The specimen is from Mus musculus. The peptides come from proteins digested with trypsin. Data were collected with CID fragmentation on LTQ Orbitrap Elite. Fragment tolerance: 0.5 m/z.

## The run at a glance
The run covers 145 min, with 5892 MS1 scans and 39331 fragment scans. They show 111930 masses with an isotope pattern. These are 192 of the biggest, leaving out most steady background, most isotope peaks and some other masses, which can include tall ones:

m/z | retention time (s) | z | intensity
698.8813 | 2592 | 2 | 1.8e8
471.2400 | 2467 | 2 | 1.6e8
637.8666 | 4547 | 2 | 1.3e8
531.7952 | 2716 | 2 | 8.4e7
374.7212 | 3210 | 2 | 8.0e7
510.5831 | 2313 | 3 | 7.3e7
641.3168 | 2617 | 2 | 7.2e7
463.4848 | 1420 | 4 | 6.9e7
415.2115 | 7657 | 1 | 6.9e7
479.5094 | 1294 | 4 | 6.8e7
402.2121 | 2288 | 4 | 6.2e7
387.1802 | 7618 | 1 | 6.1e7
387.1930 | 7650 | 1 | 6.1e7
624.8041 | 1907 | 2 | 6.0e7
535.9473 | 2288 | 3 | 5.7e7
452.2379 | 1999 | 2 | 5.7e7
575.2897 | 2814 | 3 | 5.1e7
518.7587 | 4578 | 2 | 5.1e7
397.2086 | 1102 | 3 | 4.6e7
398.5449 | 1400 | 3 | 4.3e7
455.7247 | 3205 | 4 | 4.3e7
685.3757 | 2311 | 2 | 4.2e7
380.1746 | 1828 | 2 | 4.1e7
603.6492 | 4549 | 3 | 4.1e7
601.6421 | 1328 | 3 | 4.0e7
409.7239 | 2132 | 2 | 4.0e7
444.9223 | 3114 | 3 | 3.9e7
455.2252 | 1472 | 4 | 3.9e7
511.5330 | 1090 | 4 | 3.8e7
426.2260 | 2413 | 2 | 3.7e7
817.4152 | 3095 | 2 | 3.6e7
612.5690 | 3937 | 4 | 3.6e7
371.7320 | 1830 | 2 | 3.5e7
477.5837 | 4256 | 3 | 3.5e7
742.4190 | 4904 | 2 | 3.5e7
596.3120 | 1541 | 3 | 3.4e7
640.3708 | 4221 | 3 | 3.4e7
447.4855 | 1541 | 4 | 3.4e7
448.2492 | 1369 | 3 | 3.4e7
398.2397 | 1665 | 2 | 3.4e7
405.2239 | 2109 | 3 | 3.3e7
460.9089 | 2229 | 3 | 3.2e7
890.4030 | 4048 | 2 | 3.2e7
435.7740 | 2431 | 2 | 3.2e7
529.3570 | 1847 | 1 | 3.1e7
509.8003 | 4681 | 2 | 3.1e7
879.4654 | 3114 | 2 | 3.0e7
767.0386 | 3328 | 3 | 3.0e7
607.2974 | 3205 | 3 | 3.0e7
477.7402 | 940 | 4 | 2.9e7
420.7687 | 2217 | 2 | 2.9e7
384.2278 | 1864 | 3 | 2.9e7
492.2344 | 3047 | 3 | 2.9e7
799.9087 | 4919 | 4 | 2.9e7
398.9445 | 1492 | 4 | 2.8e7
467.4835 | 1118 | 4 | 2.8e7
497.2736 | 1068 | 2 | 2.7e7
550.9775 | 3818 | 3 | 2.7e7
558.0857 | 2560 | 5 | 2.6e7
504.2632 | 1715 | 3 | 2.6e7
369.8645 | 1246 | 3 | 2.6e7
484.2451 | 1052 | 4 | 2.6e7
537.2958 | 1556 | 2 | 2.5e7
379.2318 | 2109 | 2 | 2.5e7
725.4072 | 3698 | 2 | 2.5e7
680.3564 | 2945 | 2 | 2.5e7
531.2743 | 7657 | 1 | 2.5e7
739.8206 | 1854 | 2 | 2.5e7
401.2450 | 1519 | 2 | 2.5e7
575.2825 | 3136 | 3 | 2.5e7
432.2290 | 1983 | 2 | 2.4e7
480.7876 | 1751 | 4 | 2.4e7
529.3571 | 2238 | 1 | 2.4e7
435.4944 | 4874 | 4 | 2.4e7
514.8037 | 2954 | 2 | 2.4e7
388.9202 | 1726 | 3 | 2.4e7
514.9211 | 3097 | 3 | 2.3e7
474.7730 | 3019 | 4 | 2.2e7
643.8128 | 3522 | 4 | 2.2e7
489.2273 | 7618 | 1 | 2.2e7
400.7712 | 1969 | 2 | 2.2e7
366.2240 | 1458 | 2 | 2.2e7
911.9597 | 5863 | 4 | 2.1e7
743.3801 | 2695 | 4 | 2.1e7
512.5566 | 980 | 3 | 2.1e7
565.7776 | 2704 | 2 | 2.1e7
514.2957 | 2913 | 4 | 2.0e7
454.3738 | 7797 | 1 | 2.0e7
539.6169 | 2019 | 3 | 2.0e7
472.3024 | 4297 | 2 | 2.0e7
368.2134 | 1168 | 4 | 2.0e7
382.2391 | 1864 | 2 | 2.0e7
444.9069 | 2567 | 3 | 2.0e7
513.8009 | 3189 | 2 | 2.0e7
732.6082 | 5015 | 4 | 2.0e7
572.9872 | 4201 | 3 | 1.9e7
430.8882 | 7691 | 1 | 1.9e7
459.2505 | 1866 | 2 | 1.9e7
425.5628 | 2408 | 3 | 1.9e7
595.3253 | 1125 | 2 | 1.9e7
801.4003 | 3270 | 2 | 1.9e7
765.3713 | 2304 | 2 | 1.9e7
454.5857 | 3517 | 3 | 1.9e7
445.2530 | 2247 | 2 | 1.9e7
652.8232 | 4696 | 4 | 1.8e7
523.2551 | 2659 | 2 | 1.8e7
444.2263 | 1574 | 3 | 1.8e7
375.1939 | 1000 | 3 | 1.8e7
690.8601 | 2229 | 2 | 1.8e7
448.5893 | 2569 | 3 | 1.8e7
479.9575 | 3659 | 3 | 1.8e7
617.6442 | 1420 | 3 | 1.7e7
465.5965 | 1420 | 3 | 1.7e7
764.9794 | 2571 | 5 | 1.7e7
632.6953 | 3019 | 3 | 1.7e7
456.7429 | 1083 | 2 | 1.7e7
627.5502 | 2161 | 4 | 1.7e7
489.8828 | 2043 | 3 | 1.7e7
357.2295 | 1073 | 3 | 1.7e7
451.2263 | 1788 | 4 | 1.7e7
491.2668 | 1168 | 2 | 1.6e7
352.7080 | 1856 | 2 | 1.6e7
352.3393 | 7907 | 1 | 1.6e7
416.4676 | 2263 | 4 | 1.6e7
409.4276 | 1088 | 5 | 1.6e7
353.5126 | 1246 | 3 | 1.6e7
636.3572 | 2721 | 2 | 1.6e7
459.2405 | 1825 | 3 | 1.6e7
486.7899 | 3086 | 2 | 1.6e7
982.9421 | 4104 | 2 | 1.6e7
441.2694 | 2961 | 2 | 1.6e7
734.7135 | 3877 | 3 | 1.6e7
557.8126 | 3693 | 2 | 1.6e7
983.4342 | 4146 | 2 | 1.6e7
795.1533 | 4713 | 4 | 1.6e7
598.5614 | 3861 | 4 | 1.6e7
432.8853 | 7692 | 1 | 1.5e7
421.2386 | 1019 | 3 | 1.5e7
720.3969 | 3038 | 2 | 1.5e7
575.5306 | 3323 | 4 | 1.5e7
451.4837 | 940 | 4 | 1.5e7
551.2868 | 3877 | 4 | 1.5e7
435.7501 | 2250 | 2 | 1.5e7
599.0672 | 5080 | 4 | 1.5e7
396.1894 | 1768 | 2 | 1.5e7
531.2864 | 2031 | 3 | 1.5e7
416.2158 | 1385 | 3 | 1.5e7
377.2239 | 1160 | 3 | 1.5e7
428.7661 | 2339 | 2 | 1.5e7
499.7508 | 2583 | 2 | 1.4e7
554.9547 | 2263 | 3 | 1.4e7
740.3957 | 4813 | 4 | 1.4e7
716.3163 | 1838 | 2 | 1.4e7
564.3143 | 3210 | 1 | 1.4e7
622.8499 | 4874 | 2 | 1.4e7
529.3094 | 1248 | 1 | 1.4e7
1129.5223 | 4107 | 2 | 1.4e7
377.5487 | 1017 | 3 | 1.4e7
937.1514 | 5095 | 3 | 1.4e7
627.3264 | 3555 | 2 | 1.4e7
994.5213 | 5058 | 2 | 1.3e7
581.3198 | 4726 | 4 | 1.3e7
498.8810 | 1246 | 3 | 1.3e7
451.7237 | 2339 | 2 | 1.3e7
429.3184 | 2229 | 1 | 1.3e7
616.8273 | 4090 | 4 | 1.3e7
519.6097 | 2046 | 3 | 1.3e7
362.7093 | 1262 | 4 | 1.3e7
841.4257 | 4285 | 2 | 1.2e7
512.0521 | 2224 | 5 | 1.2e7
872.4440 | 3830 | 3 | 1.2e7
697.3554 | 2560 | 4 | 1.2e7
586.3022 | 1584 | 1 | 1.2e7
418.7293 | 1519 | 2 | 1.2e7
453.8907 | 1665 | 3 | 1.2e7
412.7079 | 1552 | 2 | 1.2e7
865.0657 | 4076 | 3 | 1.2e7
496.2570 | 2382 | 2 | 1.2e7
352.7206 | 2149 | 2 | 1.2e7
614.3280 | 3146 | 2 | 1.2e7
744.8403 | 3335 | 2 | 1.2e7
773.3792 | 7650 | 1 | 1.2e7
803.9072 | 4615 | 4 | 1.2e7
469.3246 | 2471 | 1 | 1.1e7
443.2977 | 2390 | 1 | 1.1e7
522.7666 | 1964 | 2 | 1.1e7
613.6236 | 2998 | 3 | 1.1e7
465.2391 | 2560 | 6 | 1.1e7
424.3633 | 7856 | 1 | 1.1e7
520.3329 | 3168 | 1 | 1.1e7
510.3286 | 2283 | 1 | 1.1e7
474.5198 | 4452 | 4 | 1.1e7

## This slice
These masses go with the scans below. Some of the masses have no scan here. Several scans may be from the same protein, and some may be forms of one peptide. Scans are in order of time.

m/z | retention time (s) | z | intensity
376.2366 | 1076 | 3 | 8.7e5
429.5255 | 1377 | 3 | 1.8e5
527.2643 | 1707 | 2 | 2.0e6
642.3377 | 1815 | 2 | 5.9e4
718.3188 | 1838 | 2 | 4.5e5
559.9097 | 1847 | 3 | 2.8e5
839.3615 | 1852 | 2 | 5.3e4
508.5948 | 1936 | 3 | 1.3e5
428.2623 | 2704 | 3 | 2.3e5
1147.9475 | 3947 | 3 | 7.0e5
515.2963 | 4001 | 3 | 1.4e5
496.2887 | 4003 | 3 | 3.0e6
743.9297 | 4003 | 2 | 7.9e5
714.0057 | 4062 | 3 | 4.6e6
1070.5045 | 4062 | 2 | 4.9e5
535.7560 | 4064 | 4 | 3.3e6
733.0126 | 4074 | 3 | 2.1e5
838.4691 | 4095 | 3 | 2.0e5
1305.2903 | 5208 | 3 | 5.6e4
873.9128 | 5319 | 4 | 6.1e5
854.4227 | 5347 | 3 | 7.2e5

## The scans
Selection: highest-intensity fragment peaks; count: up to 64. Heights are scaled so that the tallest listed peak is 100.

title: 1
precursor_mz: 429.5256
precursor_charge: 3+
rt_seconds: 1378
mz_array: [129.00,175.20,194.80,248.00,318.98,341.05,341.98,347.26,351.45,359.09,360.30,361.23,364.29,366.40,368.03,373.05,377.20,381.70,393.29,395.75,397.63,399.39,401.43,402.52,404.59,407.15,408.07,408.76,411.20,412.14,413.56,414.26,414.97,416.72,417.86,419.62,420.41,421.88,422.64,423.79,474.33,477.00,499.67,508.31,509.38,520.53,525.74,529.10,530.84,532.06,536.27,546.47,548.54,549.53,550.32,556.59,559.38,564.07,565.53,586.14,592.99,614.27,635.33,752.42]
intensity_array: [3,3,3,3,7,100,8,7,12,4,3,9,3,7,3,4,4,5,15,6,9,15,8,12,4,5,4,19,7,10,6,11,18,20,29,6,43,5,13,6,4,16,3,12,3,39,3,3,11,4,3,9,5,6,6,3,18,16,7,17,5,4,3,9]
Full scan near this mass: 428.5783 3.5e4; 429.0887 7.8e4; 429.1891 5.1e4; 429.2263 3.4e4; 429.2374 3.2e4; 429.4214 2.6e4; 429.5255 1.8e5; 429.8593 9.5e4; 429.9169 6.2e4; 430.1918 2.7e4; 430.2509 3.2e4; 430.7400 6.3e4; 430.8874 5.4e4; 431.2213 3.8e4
Likeliest peptide: C(+57.02)SSMQK(+57.02)FGER [toss-up, 45%]; or C(+57.02)SSMQKFGE(+57.02)R [long shot, 25%]; or C(+57.02)SSM(+57.02)QKFGER [long shot, 5%]
Positional isomers that this scan does not fully resolve.
Peak assignments (best match): y1 at 175.20, b2 at 248.00, y3 at 361.23, y6^2 at 411.20, y7^2 at 477.00, y4 at 508.31, y4 iso1 at 509.38, y8^2 at 520.53, y9^2 at 564.07

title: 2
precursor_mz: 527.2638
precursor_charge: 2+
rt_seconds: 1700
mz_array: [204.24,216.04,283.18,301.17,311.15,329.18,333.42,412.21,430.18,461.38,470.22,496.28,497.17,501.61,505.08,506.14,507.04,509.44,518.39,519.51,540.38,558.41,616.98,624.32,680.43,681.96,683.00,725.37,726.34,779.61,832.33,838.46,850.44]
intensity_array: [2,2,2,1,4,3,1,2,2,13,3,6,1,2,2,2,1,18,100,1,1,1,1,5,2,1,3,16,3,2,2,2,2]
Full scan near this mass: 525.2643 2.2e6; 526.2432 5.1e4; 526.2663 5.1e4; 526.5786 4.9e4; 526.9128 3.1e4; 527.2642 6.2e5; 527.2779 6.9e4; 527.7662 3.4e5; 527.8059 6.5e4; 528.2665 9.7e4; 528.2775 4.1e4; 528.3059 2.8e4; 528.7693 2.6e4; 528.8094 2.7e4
Likeliest peptide: GGTLTQYEGK [near certain, 99%]
Peak assignments: y2 at 204.24, b4-18 at 311.15, b4 at 329.18, b5-18 at 412.21, b5 at 430.18, y8-18^2 at 461.38, y8^2 at 470.22, y4 at 496.28, y4 iso1 at 497.17, p-18^2 at 518.39, y5 at 624.32, y6 at 725.37, y6 iso1 at 726.34, b8 at 850.44

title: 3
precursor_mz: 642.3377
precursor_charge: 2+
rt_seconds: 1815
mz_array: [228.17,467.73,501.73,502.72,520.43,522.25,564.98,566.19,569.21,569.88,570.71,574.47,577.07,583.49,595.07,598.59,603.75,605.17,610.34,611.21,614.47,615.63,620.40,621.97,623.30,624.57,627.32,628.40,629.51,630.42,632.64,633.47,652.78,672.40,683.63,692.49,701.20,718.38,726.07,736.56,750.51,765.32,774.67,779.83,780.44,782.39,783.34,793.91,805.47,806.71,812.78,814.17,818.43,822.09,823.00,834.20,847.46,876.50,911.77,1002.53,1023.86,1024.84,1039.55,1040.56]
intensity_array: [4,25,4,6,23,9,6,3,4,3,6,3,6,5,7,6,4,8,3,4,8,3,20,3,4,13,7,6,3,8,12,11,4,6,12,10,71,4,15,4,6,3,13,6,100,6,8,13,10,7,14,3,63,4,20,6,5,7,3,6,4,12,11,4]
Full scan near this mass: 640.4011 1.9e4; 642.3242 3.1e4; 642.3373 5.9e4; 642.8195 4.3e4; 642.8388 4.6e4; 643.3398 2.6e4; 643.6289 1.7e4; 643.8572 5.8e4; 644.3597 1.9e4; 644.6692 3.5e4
Likeliest peptide: MIYASSK(+57.02)DAIK [toss-up, 50%]; or MIYASSKD(+57.02)AIK [long shot, 15%]
Positional isomers that this scan does not fully resolve.
Peak assignments (best match): y9^2 at 520.43, y6 at 718.38, y7 at 805.47, y8 at 876.50, y9 at 1039.55, y9 iso1 at 1040.56

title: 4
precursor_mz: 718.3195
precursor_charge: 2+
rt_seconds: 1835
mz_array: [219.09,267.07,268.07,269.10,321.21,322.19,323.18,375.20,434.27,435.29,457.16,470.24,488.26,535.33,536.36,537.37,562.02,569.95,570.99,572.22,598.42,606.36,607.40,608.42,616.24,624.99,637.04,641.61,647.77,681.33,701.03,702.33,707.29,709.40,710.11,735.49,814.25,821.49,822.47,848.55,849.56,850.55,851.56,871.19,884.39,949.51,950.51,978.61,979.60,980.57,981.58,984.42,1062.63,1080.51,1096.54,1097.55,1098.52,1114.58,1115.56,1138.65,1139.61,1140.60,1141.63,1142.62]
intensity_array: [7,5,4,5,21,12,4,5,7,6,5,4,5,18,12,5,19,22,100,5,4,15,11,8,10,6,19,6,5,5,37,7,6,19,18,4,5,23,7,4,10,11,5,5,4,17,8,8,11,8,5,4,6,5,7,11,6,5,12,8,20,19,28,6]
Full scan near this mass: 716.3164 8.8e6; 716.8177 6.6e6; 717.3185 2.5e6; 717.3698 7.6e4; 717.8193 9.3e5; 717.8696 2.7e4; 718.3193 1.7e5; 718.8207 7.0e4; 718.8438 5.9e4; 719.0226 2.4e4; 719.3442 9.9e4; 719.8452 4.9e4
Likeliest peptide: unidentified

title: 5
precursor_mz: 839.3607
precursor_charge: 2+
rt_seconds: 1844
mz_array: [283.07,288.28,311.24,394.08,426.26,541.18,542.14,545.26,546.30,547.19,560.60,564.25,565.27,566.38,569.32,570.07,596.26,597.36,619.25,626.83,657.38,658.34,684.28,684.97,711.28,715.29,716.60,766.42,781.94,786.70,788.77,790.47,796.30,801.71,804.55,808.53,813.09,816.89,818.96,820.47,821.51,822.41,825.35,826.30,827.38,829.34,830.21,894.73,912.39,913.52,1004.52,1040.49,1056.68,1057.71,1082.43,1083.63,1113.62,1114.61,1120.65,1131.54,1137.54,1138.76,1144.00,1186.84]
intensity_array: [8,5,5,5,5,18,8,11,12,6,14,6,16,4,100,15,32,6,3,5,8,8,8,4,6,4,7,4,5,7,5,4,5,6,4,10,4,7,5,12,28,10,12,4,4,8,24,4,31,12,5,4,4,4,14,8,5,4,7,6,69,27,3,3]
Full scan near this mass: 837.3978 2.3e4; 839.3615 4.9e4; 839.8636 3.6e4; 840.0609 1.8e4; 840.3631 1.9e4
Likeliest peptide: FYDDPKSNDGNSYR [near certain, 99%]
Peak assignments: a2 at 283.07, b2 at 311.24, b3 at 426.26, b4 at 541.18, b4 iso1 at 542.14, y10^2 at 569.32, y5 at 596.26, y5 iso1 at 597.36, y11^2 at 626.83, y12^2 at 684.28, y6 at 711.28, b6 at 766.42, y7 at 825.35, y7 iso1 at 826.30, p-18^2 at 830.21, y8 at 912.39, y8 iso1 at 913.52, y9 at 1040.49, b9 at 1082.43, b9 iso1 at 1083.63, y10 at 1137.54

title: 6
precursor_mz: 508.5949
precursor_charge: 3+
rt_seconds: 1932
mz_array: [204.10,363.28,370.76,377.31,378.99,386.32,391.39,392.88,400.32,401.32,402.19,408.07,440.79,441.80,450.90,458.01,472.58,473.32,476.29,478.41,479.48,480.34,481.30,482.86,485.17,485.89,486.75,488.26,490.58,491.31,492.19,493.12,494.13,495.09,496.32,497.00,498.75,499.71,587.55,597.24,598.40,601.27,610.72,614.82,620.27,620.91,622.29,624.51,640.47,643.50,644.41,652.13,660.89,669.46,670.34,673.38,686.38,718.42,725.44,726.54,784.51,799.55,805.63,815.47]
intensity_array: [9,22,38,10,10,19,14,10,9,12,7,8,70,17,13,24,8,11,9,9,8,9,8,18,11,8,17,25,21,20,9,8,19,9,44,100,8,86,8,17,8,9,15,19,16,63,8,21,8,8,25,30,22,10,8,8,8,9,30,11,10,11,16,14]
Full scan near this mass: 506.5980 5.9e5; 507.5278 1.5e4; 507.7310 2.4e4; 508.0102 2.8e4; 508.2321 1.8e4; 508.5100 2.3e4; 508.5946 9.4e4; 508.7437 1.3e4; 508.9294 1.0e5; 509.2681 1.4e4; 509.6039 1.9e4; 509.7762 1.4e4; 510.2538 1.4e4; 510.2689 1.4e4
Against scan 2, this peptide measures about 470.25 Da heavier. Shared peaks include scan 2's y2, y4, y5 and y6. Shifted by that mass: that scan's b4 to 799.55 (b8 here).
Likeliest peptide: ADVK(+57.02)GGTLTQYEGK [toss-up, 50%]; or (+57.02)-ADVKGGTLTQYEGK [long shot, 10%]; or AD(+57.02)VKGGTLTQYEGK [long shot, 5%]
Positional isomers that this scan does not fully resolve.
Peak assignments (best match): y2 at 204.10, b8^2 at 400.32, b9^2 at 450.90, y4 at 496.32, y9^2 at 498.75, b11-18^2 at 587.55, y5 at 624.51, y12^2 at 669.46, b7 at 686.38, y6 at 725.44, y6 iso1 at 726.54, b8 at 799.55

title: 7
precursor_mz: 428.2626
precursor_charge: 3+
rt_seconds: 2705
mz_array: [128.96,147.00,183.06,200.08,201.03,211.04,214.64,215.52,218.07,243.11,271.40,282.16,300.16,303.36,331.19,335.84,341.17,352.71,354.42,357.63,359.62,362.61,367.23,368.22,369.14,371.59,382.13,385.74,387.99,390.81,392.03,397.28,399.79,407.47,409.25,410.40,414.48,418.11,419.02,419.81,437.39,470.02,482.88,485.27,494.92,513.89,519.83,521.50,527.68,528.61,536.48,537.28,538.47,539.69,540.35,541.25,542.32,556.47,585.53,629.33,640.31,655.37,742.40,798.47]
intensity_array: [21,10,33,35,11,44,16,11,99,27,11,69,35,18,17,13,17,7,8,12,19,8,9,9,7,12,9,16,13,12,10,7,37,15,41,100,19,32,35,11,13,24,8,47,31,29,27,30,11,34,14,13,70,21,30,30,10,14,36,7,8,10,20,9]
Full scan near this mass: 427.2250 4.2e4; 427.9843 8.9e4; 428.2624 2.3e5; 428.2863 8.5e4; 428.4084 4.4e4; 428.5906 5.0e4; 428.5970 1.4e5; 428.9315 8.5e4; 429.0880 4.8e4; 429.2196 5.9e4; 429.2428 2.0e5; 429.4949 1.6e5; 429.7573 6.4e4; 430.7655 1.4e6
Likeliest peptide: not identified

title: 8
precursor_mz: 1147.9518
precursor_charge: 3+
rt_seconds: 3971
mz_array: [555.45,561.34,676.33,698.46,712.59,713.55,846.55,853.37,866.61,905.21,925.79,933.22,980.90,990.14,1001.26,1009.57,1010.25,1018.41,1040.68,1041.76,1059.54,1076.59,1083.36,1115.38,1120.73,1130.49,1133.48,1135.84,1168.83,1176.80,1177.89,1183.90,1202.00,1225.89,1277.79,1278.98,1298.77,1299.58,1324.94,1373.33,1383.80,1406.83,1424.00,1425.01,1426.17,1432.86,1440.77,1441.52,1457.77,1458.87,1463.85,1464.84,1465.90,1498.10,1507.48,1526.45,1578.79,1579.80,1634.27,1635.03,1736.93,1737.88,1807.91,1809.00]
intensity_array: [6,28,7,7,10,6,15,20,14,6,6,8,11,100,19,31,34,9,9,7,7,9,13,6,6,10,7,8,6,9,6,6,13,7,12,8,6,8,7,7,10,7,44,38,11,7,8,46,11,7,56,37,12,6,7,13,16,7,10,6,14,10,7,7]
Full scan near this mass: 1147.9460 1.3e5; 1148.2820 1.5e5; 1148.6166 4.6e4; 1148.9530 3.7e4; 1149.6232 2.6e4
Likeliest peptide: MAAFGLLSYEQRPLKRPRLGPPDVYPQDPK selected as M+2 [toss-up, 40%]
Peak assignments: y7 at 846.55, b15^2 at 853.37, y9-18 at 1040.68, y9-18 iso1 at 1041.76, b10 at 1083.36, y13-18 at 1463.85, y14 at 1578.79, y14 iso1 at 1579.80

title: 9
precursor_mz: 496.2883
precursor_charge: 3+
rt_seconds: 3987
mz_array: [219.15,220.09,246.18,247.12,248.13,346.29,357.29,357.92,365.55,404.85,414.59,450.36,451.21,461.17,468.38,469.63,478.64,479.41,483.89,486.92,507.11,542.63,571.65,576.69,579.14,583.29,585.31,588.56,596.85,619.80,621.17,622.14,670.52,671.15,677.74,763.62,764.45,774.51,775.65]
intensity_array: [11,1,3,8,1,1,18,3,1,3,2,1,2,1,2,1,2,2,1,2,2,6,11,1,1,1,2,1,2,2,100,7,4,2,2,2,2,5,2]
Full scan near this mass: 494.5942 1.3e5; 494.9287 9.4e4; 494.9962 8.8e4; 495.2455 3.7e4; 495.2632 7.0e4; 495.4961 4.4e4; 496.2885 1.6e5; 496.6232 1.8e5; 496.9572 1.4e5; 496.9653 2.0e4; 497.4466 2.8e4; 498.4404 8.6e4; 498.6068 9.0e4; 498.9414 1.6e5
Likeliest peptide: FVVELADPKLEVK [near certain, 99%]
Peak assignments: a2 at 219.15, y2 at 246.18, b2 at 247.12, y6^2 or y3-18 at 357.29, y9^2 at 507.11, y10^2 at 571.65, y11^2 or b11^2 at 621.17, y12^2 at 670.52, b7 at 774.51, b7 iso1 at 775.65

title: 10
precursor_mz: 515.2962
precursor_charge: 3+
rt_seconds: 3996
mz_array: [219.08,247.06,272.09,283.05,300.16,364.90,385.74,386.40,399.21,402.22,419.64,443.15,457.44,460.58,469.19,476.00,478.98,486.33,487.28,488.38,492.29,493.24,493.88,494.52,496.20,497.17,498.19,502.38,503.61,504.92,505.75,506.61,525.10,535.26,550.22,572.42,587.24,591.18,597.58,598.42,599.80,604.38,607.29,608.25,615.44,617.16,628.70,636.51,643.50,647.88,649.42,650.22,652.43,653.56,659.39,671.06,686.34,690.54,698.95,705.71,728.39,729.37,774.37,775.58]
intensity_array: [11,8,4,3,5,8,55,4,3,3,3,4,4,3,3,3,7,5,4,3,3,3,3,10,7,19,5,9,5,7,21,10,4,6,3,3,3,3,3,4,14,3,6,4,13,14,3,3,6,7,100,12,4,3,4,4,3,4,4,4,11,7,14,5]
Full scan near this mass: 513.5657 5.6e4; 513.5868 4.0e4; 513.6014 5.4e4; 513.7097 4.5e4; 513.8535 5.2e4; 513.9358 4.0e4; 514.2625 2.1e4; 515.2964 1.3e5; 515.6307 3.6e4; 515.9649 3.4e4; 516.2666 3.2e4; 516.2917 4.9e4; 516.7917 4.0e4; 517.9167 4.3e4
Compared with scan 9, the neutral mass is about 57.02 Da heavier. The peaks in common include scan 9's b2 and b7. Moved by the same mass, divided by the ion's charge: scan 9's y10^2 to 599.80.
Likeliest peptide: FVVELADPK(+57.02)LEVK [likely, 65%]
Peak assignments: a2 at 219.08, b2 at 247.06, y6^2 at 385.74, y10^2 at 599.80, y11^2 at 649.42, b6 at 659.39, b7 at 774.37

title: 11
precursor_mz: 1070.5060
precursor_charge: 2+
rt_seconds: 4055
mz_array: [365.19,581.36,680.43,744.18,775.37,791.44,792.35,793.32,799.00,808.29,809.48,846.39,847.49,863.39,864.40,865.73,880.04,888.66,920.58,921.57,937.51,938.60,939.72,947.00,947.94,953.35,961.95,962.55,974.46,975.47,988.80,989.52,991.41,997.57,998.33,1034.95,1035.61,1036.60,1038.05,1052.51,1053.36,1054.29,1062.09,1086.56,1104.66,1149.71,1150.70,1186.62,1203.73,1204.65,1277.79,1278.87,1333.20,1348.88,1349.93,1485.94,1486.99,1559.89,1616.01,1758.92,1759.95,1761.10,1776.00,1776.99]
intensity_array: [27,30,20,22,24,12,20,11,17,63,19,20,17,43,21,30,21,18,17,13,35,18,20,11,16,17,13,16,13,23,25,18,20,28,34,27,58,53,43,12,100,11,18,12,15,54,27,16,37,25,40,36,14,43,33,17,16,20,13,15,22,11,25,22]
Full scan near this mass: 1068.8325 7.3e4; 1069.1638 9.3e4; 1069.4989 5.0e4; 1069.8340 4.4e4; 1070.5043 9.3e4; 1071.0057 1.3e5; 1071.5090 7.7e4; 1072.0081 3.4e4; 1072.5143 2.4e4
Likeliest peptide: C(+57.02)SYDEHAKLVQEVTDFAK [near certain, 99%]
Peak assignments: y3 at 365.19, y5 at 581.36, y6 at 680.43, y7-18 at 791.44, b6 at 792.35, b6 iso1 at 793.32, y14^2 at 808.29, y7 at 809.48, b7-17 at 846.39, b7 at 863.39, b7 iso1 at 864.40, y15^2 at 865.73, b15^2 at 888.66, y8-17 at 920.58, y8-17 iso1 at 921.57, y8 at 937.51, y8 iso1 at 938.60, y16^2 at 947.00, b8-17 at 974.46, b8 at 991.41, b17^2 at 997.57, y9 at 1036.60, b9-18 at 1086.56, b9 at 1104.66, y10 at 1149.71, y10 iso1 at 1150.70, b10-17 at 1186.62, b10 at 1203.73, b10 iso1 at 1204.65, y11 at 1277.79, y11 iso1 at 1278.87, y12 at 1348.88, y12 iso1 at 1349.93, y13 at 1485.94, y13 iso1 at 1486.99, b13 at 1559.89, b15-17 at 1758.92, b15 at 1776.00, b15 iso1 at 1776.99

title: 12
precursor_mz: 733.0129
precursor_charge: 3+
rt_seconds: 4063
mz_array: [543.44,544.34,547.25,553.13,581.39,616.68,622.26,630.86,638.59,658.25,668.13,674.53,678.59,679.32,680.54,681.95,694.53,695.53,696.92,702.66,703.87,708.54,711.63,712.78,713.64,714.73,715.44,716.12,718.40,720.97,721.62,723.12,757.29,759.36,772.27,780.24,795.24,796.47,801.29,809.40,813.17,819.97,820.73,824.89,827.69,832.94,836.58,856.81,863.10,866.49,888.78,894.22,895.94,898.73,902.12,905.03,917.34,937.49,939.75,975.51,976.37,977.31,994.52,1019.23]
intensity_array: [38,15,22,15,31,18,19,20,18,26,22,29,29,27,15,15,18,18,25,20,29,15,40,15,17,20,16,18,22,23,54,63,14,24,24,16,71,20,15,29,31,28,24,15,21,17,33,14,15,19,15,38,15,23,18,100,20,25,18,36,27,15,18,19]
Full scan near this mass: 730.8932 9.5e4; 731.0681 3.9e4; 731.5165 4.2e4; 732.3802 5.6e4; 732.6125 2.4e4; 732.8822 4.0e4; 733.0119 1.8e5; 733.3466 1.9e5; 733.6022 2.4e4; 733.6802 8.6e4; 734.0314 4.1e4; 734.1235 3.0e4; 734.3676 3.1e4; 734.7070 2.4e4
Likeliest peptide: unidentified

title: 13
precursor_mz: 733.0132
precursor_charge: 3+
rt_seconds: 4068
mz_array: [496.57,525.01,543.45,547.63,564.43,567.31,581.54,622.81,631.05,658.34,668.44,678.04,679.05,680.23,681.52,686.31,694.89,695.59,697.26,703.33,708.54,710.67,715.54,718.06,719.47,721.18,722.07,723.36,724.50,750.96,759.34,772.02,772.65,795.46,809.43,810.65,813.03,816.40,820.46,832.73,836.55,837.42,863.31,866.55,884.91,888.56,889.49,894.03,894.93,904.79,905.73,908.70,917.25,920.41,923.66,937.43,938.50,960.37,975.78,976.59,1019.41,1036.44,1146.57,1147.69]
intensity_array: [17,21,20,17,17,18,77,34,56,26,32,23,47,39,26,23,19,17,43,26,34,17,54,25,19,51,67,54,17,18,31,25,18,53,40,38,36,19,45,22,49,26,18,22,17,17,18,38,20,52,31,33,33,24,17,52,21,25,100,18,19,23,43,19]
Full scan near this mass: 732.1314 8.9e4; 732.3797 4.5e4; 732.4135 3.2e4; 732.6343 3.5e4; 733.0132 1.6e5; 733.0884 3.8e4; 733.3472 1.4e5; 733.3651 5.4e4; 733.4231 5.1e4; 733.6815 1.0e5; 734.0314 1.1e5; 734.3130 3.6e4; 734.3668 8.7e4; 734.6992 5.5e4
Likeliest peptide: no reliable match

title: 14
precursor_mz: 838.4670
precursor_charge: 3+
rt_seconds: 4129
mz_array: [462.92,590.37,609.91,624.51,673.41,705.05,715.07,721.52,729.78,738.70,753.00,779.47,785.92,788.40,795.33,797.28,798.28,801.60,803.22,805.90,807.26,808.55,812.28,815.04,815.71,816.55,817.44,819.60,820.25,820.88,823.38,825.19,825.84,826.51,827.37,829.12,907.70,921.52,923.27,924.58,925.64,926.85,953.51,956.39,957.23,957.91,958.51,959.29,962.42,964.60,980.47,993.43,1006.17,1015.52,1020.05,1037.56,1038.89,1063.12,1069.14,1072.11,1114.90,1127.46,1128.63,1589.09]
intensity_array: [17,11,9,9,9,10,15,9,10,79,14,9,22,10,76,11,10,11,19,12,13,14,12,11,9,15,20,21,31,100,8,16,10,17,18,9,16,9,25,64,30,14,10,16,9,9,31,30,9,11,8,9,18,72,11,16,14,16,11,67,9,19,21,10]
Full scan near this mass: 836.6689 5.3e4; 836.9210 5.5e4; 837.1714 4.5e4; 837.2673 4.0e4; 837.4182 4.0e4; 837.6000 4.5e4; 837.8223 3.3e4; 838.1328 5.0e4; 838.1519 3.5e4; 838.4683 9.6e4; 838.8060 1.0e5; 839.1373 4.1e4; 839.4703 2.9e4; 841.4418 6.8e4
Likeliest peptide: GTVIIIAN(+0.98)HGDRIDIPPGAVLENK [likely, 75%]
Peak assignments: y9^2 at 462.92, y6 at 673.41, b14^2 at 738.70, y21^3 at 753.00, y22^3 at 785.92, b15^2 at 795.33, y15^2 at 797.28, y23^3 at 819.60, y8 at 827.37, y9 at 924.58, y9 iso1 at 925.64, b19^2 at 956.39, b20^2 at 1006.17, y19^2 at 1015.52, y10 at 1037.56, y20^2 at 1072.11, b22^2 at 1127.46, y21^2 at 1128.63

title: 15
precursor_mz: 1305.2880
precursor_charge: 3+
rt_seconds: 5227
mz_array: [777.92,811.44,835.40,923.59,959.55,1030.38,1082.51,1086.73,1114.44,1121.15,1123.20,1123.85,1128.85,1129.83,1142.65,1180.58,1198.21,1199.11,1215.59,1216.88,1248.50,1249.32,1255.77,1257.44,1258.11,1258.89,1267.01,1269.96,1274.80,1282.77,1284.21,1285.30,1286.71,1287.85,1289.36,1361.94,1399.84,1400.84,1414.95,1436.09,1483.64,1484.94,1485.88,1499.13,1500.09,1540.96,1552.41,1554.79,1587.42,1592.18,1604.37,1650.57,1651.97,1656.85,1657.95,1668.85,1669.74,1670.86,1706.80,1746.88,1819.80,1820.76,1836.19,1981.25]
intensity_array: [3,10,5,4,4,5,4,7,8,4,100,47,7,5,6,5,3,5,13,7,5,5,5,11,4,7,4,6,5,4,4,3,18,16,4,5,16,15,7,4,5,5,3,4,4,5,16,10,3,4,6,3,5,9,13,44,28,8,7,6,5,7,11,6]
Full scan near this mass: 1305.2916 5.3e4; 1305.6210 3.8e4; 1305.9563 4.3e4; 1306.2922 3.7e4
Likeliest peptide: KYEATLEKC(+57.02)C(+57.02)AEAN(+0.98)PPAC(+57.02)YGTVLAEFQPLVEEPK [very likely, 85%]; or KYEATLEKC(+57.02)C(+57.02)AEANPPAC(+57.02)YGTVLAEFQPLVEEPK selected as M+1 [long shot, 10%]
A deamidated peptide is hard to tell from a heavier isotope of the unmodified one.
Peak assignments (best match): b13^2 at 777.92, y7 at 811.44, y9 at 1086.73, y20^2 at 1123.20, y21^2 at 1180.58, y10 at 1215.59, b22^2 at 1258.11, y11 at 1286.71, y11 iso1 at 1287.85, y12 at 1399.84, y12 iso1 at 1400.84, b25^2 at 1414.95, b12 at 1483.64, b27^2 at 1552.41, b13 at 1554.79, y15 at 1656.85, b30^2 at 1706.80, b32^2 at 1836.19

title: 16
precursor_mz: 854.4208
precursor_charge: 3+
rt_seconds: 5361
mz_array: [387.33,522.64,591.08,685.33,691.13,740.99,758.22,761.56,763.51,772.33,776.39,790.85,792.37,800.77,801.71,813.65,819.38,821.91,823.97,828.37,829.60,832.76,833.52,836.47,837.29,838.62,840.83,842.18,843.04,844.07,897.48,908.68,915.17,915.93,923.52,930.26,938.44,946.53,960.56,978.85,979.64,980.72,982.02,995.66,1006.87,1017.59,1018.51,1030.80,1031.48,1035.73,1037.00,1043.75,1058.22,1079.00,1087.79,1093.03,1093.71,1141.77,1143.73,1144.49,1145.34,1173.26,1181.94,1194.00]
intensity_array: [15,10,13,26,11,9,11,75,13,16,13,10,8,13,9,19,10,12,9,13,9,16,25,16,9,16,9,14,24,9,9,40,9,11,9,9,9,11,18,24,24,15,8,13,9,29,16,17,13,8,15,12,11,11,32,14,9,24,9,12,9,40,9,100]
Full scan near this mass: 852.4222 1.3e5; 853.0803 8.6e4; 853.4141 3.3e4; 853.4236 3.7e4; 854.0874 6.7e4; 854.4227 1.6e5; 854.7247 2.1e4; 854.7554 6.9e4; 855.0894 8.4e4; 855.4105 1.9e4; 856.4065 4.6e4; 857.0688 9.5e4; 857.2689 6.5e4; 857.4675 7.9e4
Likeliest peptide: TNC(+57.02)DLYEK(+58.01)LGEYGFQNAILVR [likely, 70%]
Peak assignments: y3 at 387.33, y10^2 at 591.08, y7 at 813.65, y14^2 at 833.52, y8 at 960.56, y9 at 1017.59, y9 iso1 at 1018.51, b17^2 at 1031.48, b18^2 at 1087.79, y18^2 at 1093.71, b19^2 at 1144.49, y19^2 at 1173.26, b20^2 at 1194.00

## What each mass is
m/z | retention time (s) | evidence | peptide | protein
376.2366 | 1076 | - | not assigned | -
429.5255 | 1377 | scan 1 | C(+57.02)SSMQK(+57.02)FGER (only a guess) | Alb, if the peptide is right
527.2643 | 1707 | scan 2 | GGTLTQYEGK | Ugp2
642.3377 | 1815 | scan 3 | MIYASSK(+57.02)DAIK (only a guess) | Cfl2 (or a close relative), if the peptide is right
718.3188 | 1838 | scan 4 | not assigned | -
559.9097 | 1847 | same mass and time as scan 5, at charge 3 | FYDDPKSNDGNSYR | Ndufa10
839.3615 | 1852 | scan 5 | FYDDPKSNDGNSYR | Ndufa10
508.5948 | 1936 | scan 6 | ADVK(+57.02)GGTLTQYEGK (uncertain) | Ugp2, if the peptide is right
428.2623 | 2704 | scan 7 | not assigned | -
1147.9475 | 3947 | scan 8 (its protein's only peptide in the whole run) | MAAFGLLSYEQRPLKRPRLGPPDVYPQDPK selected as M+2 (only a guess) | Med12l, if the peptide is right (rests on one peptide)
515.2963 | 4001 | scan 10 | FVVELADPK(+57.02)LEVK (uncertain) | Mybpc1, if the peptide is right
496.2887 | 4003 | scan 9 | FVVELADPKLEVK | Mybpc1
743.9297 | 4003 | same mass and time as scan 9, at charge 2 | FVVELADPKLEVK | Mybpc1
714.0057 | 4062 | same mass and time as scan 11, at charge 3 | C(+57.02)SYDEHAKLVQEVTDFAK | Alb
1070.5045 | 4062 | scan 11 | C(+57.02)SYDEHAKLVQEVTDFAK | Alb
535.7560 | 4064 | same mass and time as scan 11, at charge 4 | C(+57.02)SYDEHAKLVQEVTDFAK | Alb
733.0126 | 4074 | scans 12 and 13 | not assigned | -
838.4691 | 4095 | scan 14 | GTVIIIAN(+0.98)HGDRIDIPPGAVLENK (uncertain) | Ugp2, if the peptide is right
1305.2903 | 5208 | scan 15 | KYEATLEKC(+57.02)C(+57.02)AEAN(+0.98)PPAC(+57.02)YGTVLAEFQPLVEEPK | Alb
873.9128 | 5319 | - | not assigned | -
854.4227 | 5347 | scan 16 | TNC(+57.02)DLYEK(+58.01)LGEYGFQNAILVR (uncertain) | Alb, if the peptide is right

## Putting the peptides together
- Scans 11 and 15: 2 peptides of Albumin (Alb, P07724). These scans cover residues 58-75 and 376-409 of its 608 residues. Scans 1 and 16 may belong here too.